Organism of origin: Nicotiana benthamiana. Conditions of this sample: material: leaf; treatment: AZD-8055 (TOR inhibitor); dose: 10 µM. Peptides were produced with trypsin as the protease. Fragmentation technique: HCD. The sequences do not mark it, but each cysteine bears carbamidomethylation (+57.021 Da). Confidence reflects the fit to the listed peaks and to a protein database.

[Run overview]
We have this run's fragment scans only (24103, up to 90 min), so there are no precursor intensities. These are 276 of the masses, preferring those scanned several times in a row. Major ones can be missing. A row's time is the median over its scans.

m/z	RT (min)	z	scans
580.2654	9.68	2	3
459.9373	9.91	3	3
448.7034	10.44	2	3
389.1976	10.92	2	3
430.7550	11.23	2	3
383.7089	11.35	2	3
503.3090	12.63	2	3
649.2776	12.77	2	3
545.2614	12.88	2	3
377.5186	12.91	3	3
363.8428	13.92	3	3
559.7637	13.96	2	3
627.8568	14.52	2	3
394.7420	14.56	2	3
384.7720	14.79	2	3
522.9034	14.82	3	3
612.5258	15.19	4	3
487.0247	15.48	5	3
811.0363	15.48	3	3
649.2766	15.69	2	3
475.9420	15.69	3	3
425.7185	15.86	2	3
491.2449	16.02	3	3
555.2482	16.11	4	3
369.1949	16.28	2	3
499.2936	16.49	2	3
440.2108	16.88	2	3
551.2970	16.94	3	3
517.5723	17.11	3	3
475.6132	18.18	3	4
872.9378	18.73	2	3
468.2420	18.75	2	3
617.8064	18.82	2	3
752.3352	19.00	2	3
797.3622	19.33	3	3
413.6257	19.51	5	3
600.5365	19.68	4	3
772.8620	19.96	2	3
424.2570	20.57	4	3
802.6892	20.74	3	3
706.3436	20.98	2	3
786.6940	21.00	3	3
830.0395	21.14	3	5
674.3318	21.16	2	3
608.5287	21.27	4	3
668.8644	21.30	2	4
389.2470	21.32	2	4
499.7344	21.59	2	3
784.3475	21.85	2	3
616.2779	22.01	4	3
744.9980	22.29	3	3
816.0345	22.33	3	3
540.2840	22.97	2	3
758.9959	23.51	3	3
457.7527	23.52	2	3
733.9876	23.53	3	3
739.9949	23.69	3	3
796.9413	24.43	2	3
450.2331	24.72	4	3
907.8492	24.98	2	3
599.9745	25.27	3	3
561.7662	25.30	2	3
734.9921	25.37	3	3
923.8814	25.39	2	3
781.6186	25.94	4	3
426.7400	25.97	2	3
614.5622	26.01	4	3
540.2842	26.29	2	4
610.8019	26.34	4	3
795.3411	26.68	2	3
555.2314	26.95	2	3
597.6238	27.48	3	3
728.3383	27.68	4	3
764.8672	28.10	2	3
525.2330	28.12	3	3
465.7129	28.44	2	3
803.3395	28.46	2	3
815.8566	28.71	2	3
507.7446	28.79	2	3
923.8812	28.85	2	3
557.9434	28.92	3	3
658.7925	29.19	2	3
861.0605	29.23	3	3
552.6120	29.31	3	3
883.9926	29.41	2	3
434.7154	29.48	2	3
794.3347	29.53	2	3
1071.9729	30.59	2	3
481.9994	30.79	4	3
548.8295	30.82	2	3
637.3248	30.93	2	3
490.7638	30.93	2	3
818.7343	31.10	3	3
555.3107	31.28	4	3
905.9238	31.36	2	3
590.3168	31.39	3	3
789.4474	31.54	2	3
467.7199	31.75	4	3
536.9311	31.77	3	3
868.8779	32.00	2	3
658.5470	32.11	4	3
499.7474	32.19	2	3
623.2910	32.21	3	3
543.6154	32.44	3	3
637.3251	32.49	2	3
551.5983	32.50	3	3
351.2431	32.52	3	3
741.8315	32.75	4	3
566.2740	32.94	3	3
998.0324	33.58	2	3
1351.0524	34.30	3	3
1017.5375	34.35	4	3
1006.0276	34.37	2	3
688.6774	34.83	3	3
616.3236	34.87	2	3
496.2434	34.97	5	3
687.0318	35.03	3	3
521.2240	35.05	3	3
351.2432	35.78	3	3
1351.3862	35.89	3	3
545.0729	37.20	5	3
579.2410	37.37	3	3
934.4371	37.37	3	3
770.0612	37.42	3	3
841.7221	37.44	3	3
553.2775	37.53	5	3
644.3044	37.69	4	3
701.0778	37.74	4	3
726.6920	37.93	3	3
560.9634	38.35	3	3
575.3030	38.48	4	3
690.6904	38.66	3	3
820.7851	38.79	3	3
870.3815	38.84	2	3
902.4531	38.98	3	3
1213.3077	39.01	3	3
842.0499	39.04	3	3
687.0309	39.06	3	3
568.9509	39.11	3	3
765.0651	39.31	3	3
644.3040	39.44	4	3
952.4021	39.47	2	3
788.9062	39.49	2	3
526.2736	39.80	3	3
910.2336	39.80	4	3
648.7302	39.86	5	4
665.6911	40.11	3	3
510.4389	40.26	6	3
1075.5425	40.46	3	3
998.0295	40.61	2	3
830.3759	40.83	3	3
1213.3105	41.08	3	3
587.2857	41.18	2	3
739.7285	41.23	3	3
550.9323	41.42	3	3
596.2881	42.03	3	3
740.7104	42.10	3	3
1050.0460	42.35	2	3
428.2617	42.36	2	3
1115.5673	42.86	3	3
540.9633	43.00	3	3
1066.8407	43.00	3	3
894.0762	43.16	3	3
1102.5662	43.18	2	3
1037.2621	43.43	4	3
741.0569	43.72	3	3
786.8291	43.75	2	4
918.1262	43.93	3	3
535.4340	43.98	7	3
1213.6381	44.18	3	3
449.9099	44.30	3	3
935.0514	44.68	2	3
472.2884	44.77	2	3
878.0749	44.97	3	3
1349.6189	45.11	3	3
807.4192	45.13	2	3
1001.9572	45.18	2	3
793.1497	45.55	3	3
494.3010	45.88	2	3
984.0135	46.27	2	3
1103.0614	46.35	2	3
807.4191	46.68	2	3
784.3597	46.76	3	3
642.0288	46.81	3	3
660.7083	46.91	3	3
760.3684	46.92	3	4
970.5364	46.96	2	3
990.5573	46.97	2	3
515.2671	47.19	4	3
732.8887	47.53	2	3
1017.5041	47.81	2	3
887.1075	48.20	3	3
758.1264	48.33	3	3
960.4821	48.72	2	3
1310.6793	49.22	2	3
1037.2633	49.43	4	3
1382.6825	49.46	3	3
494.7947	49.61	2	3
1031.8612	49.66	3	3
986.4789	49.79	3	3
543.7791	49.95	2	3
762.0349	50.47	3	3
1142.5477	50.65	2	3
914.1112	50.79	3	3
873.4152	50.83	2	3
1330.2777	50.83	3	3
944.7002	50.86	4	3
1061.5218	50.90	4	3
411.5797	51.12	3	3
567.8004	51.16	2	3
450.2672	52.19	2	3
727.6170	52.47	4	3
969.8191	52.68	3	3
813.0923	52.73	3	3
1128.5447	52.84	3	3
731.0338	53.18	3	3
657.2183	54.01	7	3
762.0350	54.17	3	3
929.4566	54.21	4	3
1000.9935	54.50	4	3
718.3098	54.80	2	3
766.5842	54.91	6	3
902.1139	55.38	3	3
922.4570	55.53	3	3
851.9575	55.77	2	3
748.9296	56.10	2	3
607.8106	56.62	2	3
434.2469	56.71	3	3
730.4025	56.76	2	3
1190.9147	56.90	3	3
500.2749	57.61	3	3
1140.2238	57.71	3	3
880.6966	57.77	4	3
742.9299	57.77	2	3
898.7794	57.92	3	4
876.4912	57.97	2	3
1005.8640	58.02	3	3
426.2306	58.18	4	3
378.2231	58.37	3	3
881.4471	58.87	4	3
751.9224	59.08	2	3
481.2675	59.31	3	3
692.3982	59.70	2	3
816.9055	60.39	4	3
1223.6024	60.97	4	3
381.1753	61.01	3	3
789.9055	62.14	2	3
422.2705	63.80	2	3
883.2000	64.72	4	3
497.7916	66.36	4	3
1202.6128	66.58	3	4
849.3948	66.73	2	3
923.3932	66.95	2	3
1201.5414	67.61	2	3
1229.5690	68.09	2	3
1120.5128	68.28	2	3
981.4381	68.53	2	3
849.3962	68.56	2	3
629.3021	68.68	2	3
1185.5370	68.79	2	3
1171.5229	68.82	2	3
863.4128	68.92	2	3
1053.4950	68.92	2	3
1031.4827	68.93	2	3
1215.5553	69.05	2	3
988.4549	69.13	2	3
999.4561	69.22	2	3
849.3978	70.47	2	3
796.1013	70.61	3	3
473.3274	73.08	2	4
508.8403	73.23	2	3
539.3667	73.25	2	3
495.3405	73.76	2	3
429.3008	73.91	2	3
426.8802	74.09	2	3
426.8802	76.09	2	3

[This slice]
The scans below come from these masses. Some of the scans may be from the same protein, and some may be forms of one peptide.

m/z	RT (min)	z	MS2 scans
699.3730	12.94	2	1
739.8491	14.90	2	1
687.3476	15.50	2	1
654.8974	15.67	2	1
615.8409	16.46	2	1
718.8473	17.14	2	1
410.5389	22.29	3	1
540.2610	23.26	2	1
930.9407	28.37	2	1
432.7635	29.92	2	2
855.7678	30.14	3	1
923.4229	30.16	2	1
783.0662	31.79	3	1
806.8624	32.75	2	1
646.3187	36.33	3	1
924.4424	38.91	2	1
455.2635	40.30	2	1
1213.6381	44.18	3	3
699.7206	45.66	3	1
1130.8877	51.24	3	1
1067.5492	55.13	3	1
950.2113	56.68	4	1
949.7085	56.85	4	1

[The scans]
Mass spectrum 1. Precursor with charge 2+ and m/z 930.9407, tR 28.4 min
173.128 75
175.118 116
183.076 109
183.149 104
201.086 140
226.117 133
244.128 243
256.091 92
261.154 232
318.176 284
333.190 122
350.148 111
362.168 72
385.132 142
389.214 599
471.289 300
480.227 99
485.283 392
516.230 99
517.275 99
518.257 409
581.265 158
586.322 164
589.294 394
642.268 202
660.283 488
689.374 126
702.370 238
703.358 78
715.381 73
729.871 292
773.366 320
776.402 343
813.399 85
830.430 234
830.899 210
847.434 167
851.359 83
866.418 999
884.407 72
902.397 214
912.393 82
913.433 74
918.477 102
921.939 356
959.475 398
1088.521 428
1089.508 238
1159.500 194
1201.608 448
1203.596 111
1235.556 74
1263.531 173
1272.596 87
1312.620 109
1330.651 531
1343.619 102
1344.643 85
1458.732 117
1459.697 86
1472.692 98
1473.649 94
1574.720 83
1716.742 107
What it could be: {"(+42.01)-SASDKELEEQLAEAGNK": "near certain"}
Fragment assignments: 261.154 -> y2; 318.176 -> y3; 389.214 -> y4; 518.257 -> y5; 589.294 -> y6; 702.370 -> y7; 830.430 -> y8; 959.475 -> y9; 1088.521 -> y10; 1201.608 -> y11; 1330.651 -> y12; 1458.732 -> y13; 729.871 -> y13^2+; 830.899 -> y15^2+; 866.418 -> y16^2+; 201.086 -> b2; 660.283 -> b6; 773.366 -> b7; 902.397 -> b8; 516.230 -> b9^2+; 1159.500 -> b10; 1272.596 -> b11; 1343.619 -> b12; 1472.692 -> b13; 244.128 -> y2-17; 813.399 -> y8-17; 1312.620 -> y12-18; 183.076 -> b2-18; 385.132 -> b4-18; 642.268 -> b6-18; 884.407 -> b8-18; 921.939 -> parent-18^2+

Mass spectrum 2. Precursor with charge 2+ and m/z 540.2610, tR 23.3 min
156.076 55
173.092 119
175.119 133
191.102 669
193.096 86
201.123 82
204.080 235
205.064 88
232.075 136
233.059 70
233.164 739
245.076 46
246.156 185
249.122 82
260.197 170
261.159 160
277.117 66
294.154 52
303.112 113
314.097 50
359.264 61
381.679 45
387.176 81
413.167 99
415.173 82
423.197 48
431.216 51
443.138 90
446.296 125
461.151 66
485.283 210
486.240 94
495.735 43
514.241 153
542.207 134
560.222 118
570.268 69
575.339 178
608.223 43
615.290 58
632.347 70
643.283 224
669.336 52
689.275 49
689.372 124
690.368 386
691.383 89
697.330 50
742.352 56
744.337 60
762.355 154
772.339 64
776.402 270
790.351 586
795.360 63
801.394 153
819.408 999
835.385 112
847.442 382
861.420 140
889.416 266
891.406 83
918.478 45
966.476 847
What it could be: {"GYGHVEFVTA": "near certain"}
Fragment assignments: 191.102 -> y2; 415.173 -> b4; 514.241 -> b5; 643.283 -> b6; 790.351 -> b7; 889.416 -> b8; 495.735 -> b9^2+; 173.092 -> y2-18; 772.339 -> b7-18; 193.096 -> a2; 387.176 -> a4; 615.290 -> a6; 762.355 -> a7; 861.420 -> a8; 294.154 -> int(GHV); 423.197 -> int(GHVE)

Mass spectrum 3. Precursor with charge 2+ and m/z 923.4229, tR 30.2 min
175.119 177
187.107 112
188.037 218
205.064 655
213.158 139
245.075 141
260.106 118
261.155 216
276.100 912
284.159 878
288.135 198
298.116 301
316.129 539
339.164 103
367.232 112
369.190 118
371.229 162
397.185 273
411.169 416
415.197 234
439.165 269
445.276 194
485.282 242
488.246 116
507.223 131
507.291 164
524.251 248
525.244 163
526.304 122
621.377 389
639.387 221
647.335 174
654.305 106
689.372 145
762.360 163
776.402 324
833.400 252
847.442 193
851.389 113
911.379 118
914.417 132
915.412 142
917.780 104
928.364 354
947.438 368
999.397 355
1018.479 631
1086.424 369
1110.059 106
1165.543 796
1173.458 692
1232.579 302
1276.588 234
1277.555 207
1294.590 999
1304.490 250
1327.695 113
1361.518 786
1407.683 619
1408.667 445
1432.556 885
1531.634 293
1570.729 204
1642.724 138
What it could be: no peptide assigned

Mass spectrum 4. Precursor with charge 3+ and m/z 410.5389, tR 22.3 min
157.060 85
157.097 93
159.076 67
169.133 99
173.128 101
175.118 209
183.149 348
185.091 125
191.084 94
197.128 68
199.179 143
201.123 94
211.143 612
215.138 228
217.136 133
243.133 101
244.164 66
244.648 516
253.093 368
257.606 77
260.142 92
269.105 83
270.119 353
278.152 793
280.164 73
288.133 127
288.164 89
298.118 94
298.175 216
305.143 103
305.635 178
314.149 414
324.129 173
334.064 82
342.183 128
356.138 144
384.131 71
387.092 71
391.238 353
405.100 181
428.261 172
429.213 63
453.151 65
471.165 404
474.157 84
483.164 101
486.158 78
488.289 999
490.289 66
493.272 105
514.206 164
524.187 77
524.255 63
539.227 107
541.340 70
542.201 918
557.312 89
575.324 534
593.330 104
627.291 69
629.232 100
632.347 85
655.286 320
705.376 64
What it could be: {"SMHDALSPLMK": "near certain"}
Fragment assignments: 278.152 -> y2; 391.238 -> y3; 488.289 -> y4; 244.648 -> y4^2+; 575.324 -> y5; 288.164 -> y5^2+; 356.138 -> b3; 471.165 -> b4; 542.201 -> b5; 655.286 -> b6; 260.142 -> y2-18; 557.312 -> y5-18; 453.151 -> b4-18; 524.187 -> b5-18; 191.084 -> a2; 514.206 -> a5; 627.291 -> a6; 157.097 -> int(SP-28); 173.128 -> int(LS-28); 183.149 -> int(PL-28); 185.091 -> int(SP); 201.123 -> int(LS); 211.143 -> int(PL); 253.093 -> int(HD); 269.105 -> int(MH); 280.164 -> int(LSP-18); 298.175 -> int(LSP); 324.129 -> int(HDA); 342.183 -> int(PLM); 384.131 -> int(MHD); 429.213 -> int(SPLM)

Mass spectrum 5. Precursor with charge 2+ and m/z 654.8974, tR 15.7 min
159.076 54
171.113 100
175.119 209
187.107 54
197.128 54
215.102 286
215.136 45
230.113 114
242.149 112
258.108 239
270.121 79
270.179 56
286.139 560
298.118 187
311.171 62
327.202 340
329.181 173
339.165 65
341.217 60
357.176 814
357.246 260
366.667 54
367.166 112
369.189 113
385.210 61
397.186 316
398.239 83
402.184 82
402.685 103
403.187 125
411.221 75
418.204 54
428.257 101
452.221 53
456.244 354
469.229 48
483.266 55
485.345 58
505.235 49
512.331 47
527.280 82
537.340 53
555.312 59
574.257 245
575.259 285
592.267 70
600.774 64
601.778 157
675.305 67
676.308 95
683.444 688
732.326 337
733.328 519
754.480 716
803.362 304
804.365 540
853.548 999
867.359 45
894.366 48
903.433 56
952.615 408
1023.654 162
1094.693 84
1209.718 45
What it could be: {"VDAAVVAPTKPLK": "near certain"}
Fragment assignments: 357.246 -> y3; 485.345 -> y4; 683.444 -> y6; 754.480 -> y7; 853.548 -> y8; 952.615 -> y9; 1023.654 -> y10; 512.331 -> y10^2+; 1094.693 -> y11; 1209.718 -> y12; 215.102 -> b2; 286.139 -> b3; 357.176 -> b4; 456.244 -> b5; 555.312 -> b6; 339.165 -> b4-18; 187.107 -> a2; 329.181 -> a4; 171.113 -> int(AV); 242.149 -> int(AAV); 258.108 -> int(DAA); 270.179 -> int(AVV); 327.202 -> int(PTK); 341.217 -> int(AAVV); 398.239 -> int(APTK); 537.340 -> int(PTKPL)

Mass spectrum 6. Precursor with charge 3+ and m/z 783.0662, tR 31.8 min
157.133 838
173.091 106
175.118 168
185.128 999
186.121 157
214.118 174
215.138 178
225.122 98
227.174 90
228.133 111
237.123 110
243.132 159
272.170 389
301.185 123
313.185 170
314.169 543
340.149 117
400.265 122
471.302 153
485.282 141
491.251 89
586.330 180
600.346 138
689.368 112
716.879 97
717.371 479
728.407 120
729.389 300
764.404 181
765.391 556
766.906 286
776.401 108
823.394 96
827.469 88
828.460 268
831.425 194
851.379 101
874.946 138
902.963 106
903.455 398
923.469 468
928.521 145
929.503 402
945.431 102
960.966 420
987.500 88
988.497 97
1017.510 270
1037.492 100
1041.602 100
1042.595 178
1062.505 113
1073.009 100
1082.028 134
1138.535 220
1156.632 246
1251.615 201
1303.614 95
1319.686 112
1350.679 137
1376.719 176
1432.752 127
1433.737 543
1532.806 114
What it could be: {"ALELDGSEVGGYNLTVQ(+0.98)EAKPR": "very likely", "ALELDGSEVGGYN(+0.98)LTVQEAKPR": "long shot"}
The doubt is over which residue is modified.
Fragment assignments (best match): 175.118 -> y1; 272.170 -> y2; 400.265 -> y3; 471.302 -> y4; 600.346 -> y5; 729.389 -> y6; 828.460 -> y7; 929.503 -> y8; 1042.595 -> y9; 1156.632 -> y10; 1319.686 -> y11; 1376.719 -> y12; 1433.737 -> y13; 717.371 -> y13^2+; 1532.806 -> y14; 766.906 -> y14^2+; 831.425 -> y15^2+; 874.946 -> y16^2+; 903.455 -> y17^2+; 960.966 -> y18^2+; 1017.510 -> y19^2+; 1082.028 -> y20^2+; 185.128 -> b2; 314.169 -> b3; 157.133 -> a2; 214.118 -> int(VGG); 215.138 -> int(LT); 225.122 -> int(LE-18); 228.133 -> int(NL); 243.132 -> int(LE)

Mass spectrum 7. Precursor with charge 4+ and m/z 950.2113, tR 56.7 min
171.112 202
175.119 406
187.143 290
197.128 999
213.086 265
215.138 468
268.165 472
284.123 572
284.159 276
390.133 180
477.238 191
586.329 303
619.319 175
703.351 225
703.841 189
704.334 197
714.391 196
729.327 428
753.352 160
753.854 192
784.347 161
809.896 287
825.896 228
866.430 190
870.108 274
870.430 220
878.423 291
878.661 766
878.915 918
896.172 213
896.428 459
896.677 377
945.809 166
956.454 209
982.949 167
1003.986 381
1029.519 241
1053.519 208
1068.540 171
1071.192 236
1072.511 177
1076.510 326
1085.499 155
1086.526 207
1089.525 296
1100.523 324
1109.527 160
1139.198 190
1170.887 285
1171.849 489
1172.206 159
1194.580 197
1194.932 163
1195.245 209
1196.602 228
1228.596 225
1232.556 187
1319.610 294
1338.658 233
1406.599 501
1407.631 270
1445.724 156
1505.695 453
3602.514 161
What it could be: {"ITAPDAPYDDEKMKDVFQLIVSSFENLHDQSSR at M+2": "near certain"}
Fragment assignments: 175.119 -> y1; 477.238 -> y4; 729.327 -> y6; 956.454 -> y8; 1085.499 -> y9; 1232.556 -> y10; 1319.610 -> y11; 1505.695 -> y13; 753.352 -> y13^2+; 809.896 -> y14^2+; 866.430 -> y15^2+; 1003.986 -> y17^2+; 1053.519 -> y18^2+; 870.108 -> y22^3+; 1076.510 -> y27^3+; 1170.887 -> y30^3+; 1194.580 -> y31^3+; 896.172 -> y31^4+; 215.138 -> b2; 1089.525 -> b19^2+; 197.128 -> b2-18; 268.165 -> b3-18; 187.143 -> a2; 284.123 -> int(APD); 753.854 -> y13^2+ 13C; 896.428 -> y31^4+ 13C; 896.677 -> y31^4+ 13C2

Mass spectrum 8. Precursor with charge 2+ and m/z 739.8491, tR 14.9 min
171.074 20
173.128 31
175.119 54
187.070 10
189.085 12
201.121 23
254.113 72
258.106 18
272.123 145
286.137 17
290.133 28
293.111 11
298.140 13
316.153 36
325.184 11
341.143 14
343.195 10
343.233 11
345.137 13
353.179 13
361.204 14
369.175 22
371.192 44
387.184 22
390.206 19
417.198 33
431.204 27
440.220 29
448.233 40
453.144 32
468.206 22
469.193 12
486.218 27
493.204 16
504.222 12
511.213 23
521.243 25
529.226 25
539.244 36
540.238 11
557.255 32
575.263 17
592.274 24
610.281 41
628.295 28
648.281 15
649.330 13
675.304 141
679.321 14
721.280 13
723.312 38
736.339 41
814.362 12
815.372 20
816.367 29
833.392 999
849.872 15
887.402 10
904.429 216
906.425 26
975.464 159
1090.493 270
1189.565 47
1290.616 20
What it could be: {"STTVDAAPGSAMGTGR": "near certain"}
Fragment assignments: 175.119 -> y1; 390.206 -> y4; 521.243 -> y5; 679.321 -> y7; 736.339 -> y8; 833.392 -> y9; 417.198 -> y9^2+; 904.429 -> y10; 975.464 -> y11; 1090.493 -> y12; 1189.565 -> y13; 1290.616 -> y14; 189.085 -> b2; 290.133 -> b3; 504.222 -> b5; 575.263 -> b6; 887.402 -> b10; 815.372 -> y9-18; 816.367 -> y9-17; 171.074 -> b2-18; 272.123 -> b3-18; 371.192 -> b4-18; 486.218 -> b5-18; 557.255 -> b6-18; 628.295 -> b7-18; 173.128 -> int(TV-28); 187.070 -> int(DA); 201.121 -> int(TV); 258.106 -> int(DAA); 286.137 -> int(VDA); 387.184 -> int(TVDA)

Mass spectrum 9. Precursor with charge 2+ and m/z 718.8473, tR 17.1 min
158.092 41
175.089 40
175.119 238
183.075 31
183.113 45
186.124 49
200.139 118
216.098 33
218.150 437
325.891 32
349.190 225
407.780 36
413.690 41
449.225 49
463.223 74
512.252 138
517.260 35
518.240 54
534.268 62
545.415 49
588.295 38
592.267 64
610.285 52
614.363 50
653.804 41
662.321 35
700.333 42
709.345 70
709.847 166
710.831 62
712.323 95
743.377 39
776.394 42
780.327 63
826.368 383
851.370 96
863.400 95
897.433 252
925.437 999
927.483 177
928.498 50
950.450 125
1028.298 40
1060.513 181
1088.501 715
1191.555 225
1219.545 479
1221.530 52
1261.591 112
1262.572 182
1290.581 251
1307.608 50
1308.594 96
What it could be: {"(+42.01)-ASPREENVYMAK": "near certain"}
Fragment assignments: 218.150 -> y2; 349.190 -> y3; 512.252 -> y4; 662.321 -> y11^2+; 712.323 -> b6; 826.368 -> b7; 413.690 -> b7^2+; 925.437 -> b8; 463.223 -> b8^2+; 1088.501 -> b9; 1219.545 -> b10; 1290.581 -> b11; 200.139 -> y2-18; 653.804 -> y11-17^2+; 183.075 -> b2-18; 709.847 -> parent-18^2+

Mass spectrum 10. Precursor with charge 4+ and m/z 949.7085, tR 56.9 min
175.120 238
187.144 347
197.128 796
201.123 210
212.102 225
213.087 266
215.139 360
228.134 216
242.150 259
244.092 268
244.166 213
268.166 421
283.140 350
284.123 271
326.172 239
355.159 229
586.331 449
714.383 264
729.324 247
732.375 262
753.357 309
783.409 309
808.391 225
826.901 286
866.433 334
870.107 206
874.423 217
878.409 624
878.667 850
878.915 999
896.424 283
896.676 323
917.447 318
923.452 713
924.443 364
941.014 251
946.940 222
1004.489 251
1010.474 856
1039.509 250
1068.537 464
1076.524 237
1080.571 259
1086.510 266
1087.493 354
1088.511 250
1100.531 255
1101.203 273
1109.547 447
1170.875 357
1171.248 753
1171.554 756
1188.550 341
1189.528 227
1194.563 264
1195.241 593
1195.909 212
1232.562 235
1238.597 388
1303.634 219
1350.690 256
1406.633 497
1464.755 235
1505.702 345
What it could be: {"ITAPDAPYDDEKMKDVFQLIVSSFENLHDQSSR": "very likely"}
Fragment assignments: 175.120 -> y1; 729.324 -> y6; 1232.562 -> y10; 1406.633 -> y12; 1505.702 -> y13; 753.357 -> y13^2+; 866.433 -> y15^2+; 870.107 -> y22^3+; 1076.524 -> y27^3+; 1170.875 -> y30^3+; 878.409 -> y30^4+; 1194.563 -> y31^3+; 215.139 -> b2; 197.128 -> b2-18; 268.166 -> b3-18; 187.144 -> a2; 284.123 -> int(APD); 355.159 -> int(APDA); 878.667 -> y30^4+ 13C; 878.915 -> y30^4+ 13C2

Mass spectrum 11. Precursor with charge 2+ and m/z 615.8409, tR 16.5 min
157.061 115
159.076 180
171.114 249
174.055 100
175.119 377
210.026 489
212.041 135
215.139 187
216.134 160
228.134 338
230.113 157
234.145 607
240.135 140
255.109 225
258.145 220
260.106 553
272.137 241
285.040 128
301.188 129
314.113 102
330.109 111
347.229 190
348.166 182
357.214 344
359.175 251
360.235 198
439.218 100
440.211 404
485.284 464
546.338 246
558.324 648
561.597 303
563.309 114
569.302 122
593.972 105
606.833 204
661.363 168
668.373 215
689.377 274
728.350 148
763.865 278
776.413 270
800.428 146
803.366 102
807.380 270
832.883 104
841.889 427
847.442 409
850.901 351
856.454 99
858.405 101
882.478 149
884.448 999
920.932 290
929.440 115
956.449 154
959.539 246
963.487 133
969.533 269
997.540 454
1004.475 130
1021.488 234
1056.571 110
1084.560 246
What it could be: {"DRPTVVSELSK": "near certain"}
Fragment assignments: 234.145 -> y2; 347.229 -> y3; 563.309 -> y5; 959.539 -> y9; 558.324 -> y10^2+; 272.137 -> b2; 569.302 -> b5; 668.373 -> b6; 884.448 -> b8; 997.540 -> b9; 1084.560 -> b10; 216.134 -> y2-18; 255.109 -> b2-17; 856.454 -> a8; 969.533 -> a9; 1056.571 -> a10; 606.833 -> parent-18^2+

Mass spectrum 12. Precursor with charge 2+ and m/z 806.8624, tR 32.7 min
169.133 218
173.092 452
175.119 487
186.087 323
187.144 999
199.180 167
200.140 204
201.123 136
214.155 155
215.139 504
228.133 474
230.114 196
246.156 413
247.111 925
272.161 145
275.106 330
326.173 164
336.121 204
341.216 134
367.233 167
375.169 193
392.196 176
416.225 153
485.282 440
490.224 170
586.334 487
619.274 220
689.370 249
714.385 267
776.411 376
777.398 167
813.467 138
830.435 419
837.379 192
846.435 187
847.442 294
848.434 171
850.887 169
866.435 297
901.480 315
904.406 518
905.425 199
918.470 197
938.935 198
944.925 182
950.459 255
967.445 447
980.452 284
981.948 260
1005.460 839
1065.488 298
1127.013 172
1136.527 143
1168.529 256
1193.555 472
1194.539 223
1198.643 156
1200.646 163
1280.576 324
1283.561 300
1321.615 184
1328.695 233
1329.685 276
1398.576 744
What it could be: {"TLDDYTVWEEDAR": "near certain"}
Fragment assignments: 175.119 -> y1; 246.156 -> y2; 490.224 -> y4; 619.274 -> y5; 904.406 -> y7; 1005.460 -> y8; 1168.529 -> y9; 1283.561 -> y10; 1398.576 -> y11; 215.139 -> b2; 187.144 -> a2

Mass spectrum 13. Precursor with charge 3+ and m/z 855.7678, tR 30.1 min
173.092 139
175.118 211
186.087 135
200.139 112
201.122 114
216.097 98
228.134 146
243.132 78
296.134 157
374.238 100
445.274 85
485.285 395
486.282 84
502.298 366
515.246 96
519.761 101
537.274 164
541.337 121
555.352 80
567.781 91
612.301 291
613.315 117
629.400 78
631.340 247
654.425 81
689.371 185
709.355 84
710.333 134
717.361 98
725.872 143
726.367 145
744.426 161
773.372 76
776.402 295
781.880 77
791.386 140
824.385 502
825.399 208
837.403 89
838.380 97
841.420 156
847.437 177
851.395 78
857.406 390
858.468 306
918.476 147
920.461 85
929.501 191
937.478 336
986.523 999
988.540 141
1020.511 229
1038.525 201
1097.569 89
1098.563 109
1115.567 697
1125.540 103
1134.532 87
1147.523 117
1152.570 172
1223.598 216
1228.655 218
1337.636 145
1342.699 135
What it could be: {"SAHLQTADLTNANLEGANLEGANLK": "near certain"}
Fragment assignments: 374.238 -> y3; 445.274 -> y4; 502.298 -> y5; 631.340 -> y6; 744.426 -> y7; 858.468 -> y8; 929.501 -> y9; 986.523 -> y10; 1115.567 -> y11; 1228.655 -> y12; 1342.699 -> y13; 296.134 -> b3; 537.274 -> b5; 709.355 -> b7; 824.385 -> b8; 937.478 -> b9; 1038.525 -> b10; 519.761 -> b10^2+; 1152.570 -> b11; 1223.598 -> b12; 612.301 -> b12^2+; 1337.636 -> b13; 725.872 -> b14^2+; 1097.569 -> y11-18; 1098.563 -> y11-17; 920.461 -> b9-17; 1020.511 -> b10-18; 1134.532 -> b11-18; 567.781 -> b11-18^2+; 717.361 -> b14-17^2+; 781.880 -> b15-17^2+; 173.092 -> int(TA); 186.087 -> int(NA); 200.139 -> int(NL-28); 216.097 -> int(TN); 228.134 -> int(NL); 243.132 -> int(LE)

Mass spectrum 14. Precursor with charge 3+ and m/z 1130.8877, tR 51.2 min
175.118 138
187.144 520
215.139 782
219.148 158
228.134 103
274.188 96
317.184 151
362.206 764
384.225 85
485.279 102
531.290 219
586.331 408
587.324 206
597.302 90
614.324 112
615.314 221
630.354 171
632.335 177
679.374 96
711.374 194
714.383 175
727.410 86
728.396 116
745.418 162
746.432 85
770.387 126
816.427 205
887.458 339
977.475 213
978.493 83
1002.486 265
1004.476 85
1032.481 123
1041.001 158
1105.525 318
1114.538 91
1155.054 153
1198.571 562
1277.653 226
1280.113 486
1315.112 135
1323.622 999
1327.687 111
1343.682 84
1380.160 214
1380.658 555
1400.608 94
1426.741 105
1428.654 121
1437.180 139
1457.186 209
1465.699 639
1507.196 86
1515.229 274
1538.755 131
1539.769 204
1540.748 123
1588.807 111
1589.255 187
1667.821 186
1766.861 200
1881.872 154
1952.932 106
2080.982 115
What it could be: {"TLFVGNLSYSVEQADVENFFKDAGEVQEVR": "near certain"}
Fragment assignments: 175.118 -> y1; 274.188 -> y2; 531.290 -> y4; 630.354 -> y5; 816.427 -> y7; 887.458 -> y8; 1002.486 -> y9; 1277.653 -> y11; 1538.755 -> y13; 1667.821 -> y14; 1766.861 -> y15; 1881.872 -> y16; 1952.932 -> y17; 2080.982 -> y18; 1041.001 -> y18^2+; 1105.525 -> y19^2+; 1155.054 -> y20^2+; 1198.571 -> y21^2+; 1280.113 -> y22^2+; 1323.622 -> y23^2+; 1380.160 -> y24^2+; 1437.180 -> y25^2+; 1465.699 -> y26^2+; 1515.229 -> y27^2+; 215.139 -> b2; 362.206 -> b3; 632.335 -> b6; 745.418 -> b7; 1032.481 -> y18-17^2+; 1315.112 -> y23-17^2+; 1428.654 -> y25-17^2+; 1457.186 -> y26-17^2+; 614.324 -> b6-18; 615.314 -> b6-17; 727.410 -> b7-18; 728.396 -> b7-17; 978.493 -> b9-17; 187.144 -> a2; 228.134 -> int(NL); 384.225 -> int(VGNL); 1380.658 -> y24^2+ 13C; 1539.769 -> y13 13C

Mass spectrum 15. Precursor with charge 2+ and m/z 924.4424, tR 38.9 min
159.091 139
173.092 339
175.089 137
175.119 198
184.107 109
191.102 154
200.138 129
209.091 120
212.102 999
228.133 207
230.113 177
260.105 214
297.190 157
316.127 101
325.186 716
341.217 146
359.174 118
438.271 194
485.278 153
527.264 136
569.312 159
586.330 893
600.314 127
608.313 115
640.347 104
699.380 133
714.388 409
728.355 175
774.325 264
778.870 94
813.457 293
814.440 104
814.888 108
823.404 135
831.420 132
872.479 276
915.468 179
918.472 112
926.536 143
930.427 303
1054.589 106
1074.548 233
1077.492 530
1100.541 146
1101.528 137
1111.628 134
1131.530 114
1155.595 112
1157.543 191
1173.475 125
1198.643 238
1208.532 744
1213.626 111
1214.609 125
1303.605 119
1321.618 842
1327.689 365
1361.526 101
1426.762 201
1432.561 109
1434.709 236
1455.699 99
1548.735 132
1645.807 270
What it could be: {"AMPNILMFRPADGNETA": "near certain"}
Fragment assignments: 191.102 -> y2; 774.325 -> y8; 930.427 -> y9; 1077.492 -> y10; 1208.532 -> y11; 1321.618 -> y12; 1434.709 -> y13; 1548.735 -> y14; 1645.807 -> y15; 823.404 -> y15^2+; 527.264 -> b5; 640.347 -> b6; 1074.548 -> b9; 173.092 -> y2-18; 1303.605 -> y12-18; 814.888 -> y15-17^2+; 175.089 -> a2; 325.186 -> int(PNI); 341.217 -> int(NIL); 438.271 -> int(PNIL); 569.312 -> int(PNILM)

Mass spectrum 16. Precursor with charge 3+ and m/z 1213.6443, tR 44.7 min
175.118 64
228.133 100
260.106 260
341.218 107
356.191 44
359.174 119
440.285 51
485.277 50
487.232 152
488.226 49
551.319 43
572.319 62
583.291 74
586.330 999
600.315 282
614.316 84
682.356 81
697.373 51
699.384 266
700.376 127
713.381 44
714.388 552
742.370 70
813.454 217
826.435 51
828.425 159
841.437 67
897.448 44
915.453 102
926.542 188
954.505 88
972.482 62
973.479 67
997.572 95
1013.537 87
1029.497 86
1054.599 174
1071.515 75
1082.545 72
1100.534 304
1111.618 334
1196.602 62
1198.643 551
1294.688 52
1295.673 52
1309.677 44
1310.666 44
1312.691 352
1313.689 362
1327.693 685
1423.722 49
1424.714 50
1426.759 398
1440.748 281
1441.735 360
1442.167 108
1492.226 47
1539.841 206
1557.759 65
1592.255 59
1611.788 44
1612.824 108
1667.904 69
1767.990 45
What it could be: no peptide assigned

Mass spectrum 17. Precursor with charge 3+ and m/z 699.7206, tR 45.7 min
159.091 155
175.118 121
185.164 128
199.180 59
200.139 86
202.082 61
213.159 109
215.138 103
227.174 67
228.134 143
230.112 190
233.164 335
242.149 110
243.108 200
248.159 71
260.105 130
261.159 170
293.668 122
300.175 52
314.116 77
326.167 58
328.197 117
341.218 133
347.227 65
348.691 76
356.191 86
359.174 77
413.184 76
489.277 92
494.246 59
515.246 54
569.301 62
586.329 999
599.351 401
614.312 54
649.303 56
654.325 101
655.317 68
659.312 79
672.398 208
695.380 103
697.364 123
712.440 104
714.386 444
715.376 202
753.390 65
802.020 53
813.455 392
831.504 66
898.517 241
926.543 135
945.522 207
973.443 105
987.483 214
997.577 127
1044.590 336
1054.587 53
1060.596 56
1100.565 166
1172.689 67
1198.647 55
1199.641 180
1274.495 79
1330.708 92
What it could be: {"ARPELQYEIVWLPIVDR": "very likely"}
Fragment assignments: 175.118 -> y1; 599.351 -> y5; 300.175 -> y5^2+; 712.440 -> y6; 898.517 -> y7; 997.577 -> y8; 695.380 -> b6; 987.483 -> b8; 494.246 -> b8^2+; 1100.565 -> b9; 1199.641 -> b10; 813.455 -> y13-18^2+; 159.091 -> imm(W)

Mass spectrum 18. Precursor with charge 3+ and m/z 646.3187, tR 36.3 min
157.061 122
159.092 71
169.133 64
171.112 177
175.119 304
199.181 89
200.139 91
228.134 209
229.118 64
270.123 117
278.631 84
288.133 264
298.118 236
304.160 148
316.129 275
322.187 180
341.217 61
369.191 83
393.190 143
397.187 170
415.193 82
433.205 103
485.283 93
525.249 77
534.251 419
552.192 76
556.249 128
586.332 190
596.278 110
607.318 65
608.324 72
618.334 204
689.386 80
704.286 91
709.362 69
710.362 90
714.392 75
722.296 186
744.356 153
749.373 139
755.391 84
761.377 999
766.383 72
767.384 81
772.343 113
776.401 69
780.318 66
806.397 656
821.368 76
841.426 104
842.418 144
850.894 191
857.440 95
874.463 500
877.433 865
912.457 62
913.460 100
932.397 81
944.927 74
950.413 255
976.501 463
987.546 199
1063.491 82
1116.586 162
What it could be: {"VAYTDGDVEIINLTEER": "near certain"}
Fragment assignments: 175.119 -> y1; 304.160 -> y2; 433.205 -> y3; 534.251 -> y4; 761.377 -> y6; 874.463 -> y7; 987.546 -> y8; 1116.586 -> y9; 171.112 -> b2; 722.296 -> b7; 821.368 -> b8; 950.413 -> b9; 1063.491 -> b10; 415.193 -> y3-18; 744.356 -> y6-17; 857.440 -> y7-17; 704.286 -> b7-18; 932.397 -> b9-18; 341.217 -> int(IIN)

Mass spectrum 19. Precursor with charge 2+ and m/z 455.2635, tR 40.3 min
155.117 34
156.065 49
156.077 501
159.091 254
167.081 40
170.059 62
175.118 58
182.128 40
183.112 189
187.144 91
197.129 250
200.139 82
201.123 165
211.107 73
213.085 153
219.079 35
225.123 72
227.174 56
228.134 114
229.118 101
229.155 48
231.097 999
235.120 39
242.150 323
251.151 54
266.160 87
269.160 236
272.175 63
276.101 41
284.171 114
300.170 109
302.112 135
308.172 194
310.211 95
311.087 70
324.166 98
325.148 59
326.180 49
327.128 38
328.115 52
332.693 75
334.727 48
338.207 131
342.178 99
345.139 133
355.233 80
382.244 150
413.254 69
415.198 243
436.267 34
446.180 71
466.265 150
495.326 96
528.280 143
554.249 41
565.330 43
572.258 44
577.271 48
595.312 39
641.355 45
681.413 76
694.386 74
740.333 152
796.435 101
What it could be: {"IDWLLLH": "near certain"}
Fragment assignments: 156.077 -> y1; 269.160 -> y2; 382.244 -> y3; 495.326 -> y4; 681.413 -> y5; 796.435 -> y6; 229.118 -> b2; 415.198 -> b3; 528.280 -> b4; 251.151 -> y2-18; 211.107 -> b2-18; 201.123 -> a2; 413.254 -> int(WLL); 159.091 -> imm(W)

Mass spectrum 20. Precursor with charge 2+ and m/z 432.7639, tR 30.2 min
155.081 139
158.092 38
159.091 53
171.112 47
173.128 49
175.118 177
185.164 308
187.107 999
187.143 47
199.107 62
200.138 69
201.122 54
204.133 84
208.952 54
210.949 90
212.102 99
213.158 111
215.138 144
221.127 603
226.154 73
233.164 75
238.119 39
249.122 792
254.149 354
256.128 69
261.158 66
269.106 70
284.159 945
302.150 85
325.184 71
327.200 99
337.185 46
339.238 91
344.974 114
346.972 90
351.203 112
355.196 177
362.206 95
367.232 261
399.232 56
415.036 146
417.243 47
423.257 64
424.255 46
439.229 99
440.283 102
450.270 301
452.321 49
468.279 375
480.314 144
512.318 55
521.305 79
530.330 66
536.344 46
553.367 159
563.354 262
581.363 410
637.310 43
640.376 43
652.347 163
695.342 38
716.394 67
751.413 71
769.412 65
What it could be: no confident match

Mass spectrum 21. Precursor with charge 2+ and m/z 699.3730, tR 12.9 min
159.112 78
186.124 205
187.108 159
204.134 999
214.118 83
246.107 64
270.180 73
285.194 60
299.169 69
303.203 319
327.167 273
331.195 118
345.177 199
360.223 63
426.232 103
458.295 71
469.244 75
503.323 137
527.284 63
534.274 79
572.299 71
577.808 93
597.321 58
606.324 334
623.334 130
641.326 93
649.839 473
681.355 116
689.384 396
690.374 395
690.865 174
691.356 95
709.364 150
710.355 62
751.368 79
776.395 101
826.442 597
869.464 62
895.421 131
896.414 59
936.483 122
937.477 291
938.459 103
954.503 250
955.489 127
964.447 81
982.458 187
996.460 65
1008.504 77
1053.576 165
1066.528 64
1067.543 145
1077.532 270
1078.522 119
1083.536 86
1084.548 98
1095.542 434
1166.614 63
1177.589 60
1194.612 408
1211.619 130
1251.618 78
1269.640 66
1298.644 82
What it could be: {"VSGTVQHGESLVGK": "near certain"}
Fragment assignments: 204.134 -> y2; 303.203 -> y3; 503.323 -> y5; 689.384 -> y7; 826.442 -> y8; 954.503 -> y9; 1053.576 -> y10; 527.284 -> y10^2+; 577.808 -> y11^2+; 606.324 -> y12^2+; 649.839 -> y13^2+; 187.108 -> b2; 345.177 -> b4; 572.299 -> b6; 709.364 -> b7; 895.421 -> b9; 982.458 -> b10; 1095.542 -> b11; 1194.612 -> b12; 186.124 -> y2-18; 285.194 -> y3-18; 936.483 -> y9-18; 937.477 -> y9-17; 469.244 -> y9-17^2+; 597.321 -> y12-18^2+; 641.326 -> y13-17^2+; 327.167 -> b4-18; 426.232 -> b5-18; 691.356 -> b7-18; 964.447 -> b10-18; 1077.532 -> b11-18; 1078.522 -> b11-17; 1177.589 -> b12-17; 159.112 -> a2; 1067.543 -> a11; 1166.614 -> a12; 690.374 -> parent-18^2+; 690.865 -> parent-17^2+; 246.107 -> int(SGT); 270.180 -> int(LVG)

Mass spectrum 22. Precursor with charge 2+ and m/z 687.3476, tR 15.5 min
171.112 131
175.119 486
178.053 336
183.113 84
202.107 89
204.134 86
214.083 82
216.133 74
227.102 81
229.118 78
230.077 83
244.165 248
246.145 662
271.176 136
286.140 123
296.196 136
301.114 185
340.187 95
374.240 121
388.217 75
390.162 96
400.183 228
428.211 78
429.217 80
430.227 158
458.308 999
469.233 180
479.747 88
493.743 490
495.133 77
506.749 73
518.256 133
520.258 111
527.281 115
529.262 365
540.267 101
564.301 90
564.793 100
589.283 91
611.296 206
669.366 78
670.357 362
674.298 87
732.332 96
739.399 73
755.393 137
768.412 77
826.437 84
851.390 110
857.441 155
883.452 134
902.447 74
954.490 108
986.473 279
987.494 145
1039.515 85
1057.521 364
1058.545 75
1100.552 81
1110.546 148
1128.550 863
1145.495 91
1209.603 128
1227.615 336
What it could be: {"SSGASKPEIEAAVQ": "near certain"}
Fragment assignments: 246.145 -> y2; 388.217 -> y4; 390.162 -> b5; 518.256 -> b6; 857.441 -> b9; 429.217 -> b9^2+; 986.473 -> b10; 493.743 -> b10^2+; 1057.521 -> b11; 529.262 -> b11^2+; 1128.550 -> b12; 1227.615 -> b13; 229.118 -> y2-17; 527.281 -> y10-18^2+; 214.083 -> b3-18; 1039.515 -> b11-18; 520.258 -> b11-18^2+; 1110.546 -> b12-18; 1209.603 -> b13-18; 1100.552 -> a12; 171.112 -> int(AV); 216.133 -> int(SK); 227.102 -> int(PE); 340.187 -> int(PEI); 540.267 -> int(PEIEA)

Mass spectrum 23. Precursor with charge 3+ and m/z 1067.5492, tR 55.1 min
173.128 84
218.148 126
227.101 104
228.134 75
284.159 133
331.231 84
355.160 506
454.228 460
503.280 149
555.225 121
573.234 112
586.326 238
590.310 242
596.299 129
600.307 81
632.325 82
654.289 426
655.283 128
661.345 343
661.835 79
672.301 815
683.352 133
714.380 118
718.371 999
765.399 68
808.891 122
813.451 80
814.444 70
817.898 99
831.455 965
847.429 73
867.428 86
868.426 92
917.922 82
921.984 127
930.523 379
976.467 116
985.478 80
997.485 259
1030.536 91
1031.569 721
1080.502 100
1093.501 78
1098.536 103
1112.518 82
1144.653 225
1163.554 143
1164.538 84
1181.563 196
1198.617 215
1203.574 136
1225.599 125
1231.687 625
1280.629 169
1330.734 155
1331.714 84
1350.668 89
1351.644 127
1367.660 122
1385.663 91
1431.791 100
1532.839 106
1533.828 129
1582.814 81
What it could be: {"SMPEQVPLTELENAETTVSITVIGASGDLAK": "near certain"}
Fragment assignments: 218.148 -> y2; 331.231 -> y3; 503.280 -> y5; 590.310 -> y6; 661.345 -> y7; 718.371 -> y8; 831.455 -> y9; 930.523 -> y10; 1031.569 -> y11; 1144.653 -> y12; 1231.687 -> y13; 1330.734 -> y14; 1431.791 -> y15; 1532.839 -> y16; 573.234 -> b5; 672.301 -> b6; 1112.518 -> b10; 1225.599 -> b11; 813.451 -> y9-18; 814.444 -> y9-17; 555.225 -> b5-18; 654.289 -> b6-18; 655.283 -> b6-17; 227.101 -> int(PE); 228.134 -> int(QV); 355.160 -> int(PEQ); 454.228 -> int(PEQV); 683.352 -> int(PLTELE)

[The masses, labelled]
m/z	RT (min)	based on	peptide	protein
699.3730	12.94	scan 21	VSGTVQHGESLVGK	Neurofilament heavy polypeptide isoform X1 (A0A1U7Y487)
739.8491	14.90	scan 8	STTVDAAPGSAMGTGR	SH3 domain-containing protein C23A1.17-like (A0A1U7VVU1)
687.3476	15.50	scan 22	SSGASKPEIEAAVQ	glycine--tRNA ligase (A0A1U7XSA6)
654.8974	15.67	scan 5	VDAAVVAPTKPLK	Uncharacterized protein LOC107776783 isoform X1 (A0AC58SW38)
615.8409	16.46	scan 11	DRPTVVSELSK	Protein RCC2 homolog (A0A1U7YIU9)
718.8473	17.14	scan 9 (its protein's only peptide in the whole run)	(+42.01)-ASPREENVYMAK	14-3-3-like protein 16R (A0A1U7W582) (rests on one peptide)
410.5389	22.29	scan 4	SMHDALSPLMK	Neurofilament heavy polypeptide isoform X1 (A0A1U7Y487)
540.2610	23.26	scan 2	GYGHVEFVTA	Uncharacterized protein LOC107776783 isoform X1 (A0AC58SW38)
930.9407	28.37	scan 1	(+42.01)-SASDKELEEQLAEAGNK	Neurofilament heavy polypeptide isoform X1 (A0A1U7Y487)
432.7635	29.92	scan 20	unknown	-
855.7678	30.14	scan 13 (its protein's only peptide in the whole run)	SAHLQTADLTNANLEGANLEGANLK	FH protein interacting protein FIP2 (A0A1U7YCN0) (rests on one peptide)
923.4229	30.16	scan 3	unknown	-
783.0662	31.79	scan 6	ALELDGSEVGGYNLTVQ(+0.98)EAKPR (site uncertain)	Uncharacterized protein LOC107776783 isoform X1 (A0AC58SW38)
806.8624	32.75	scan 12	TLDDYTVWEEDAR	Uncharacterized protein LOC104220433 (A0A1U7VNX9)
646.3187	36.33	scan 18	VAYTDGDVEIINLTEER	Neurofilament heavy polypeptide isoform X1 (A0A1U7Y487)
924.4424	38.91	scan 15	AMPNILMFRPADGNETA	transketolase (A0A1U7WM95)
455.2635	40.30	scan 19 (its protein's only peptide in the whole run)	IDWLLLH	beta-ketoacyl-[acyl-carrier-protein] synthase III (A0A1U7VXS4) (rests on one peptide)
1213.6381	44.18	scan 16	unknown	-
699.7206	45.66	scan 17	ARPELQYEIVWLPIVDR	Uncharacterized protein LOC104220433 (A0A1U7VNX9)
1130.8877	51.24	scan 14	TLFVGNLSYSVEQADVENFFKDAGEVQEVR	Uncharacterized protein LOC107776783 isoform X1 (A0AC58SW38)
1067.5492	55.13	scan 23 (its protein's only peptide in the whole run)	SMPEQVPLTELENAETTVSITVIGASGDLAK	Glucose-6-phosphate 1-dehydrogenase (A0A1U7WQM0) (rests on one peptide)
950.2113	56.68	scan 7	ITAPDAPYDDEKMKDVFQLIVSSFENLHDQSSR at M+2	a variant or close relative of Neurofilament heavy polypeptide isoform X1 (A0A1U7Y487)
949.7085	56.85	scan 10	ITAPDAPYDDEKMKDVFQLIVSSFENLHDQSSR	a variant or close relative of Neurofilament heavy polypeptide isoform X1 (A0A1U7Y487)

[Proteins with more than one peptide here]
- Scans 1, 4, 7, 10, 18 and 21: 5 peptides of Neurofilament heavy polypeptide isoform X1 (LOC104245078, A0A1U7Y487, Nicotiana sylvestris) or of its close relatives.
- Scans 2, 5, 6 and 14: 4 peptides of Uncharacterized protein LOC107776783 isoform X1 (LOC107776783, A0AC58SW38, Nicotiana tabacum). These scans cover residues 12-24, 364-393, 404-413 and 525-546 of its 638 residues.
- Scans 12 and 17: 2 peptides of Uncharacterized protein LOC104220433 (LOC104220433, A0A1U7VNX9, Nicotiana sylvestris). These scans cover residues 389-405 and 650-662 of its 719 residues.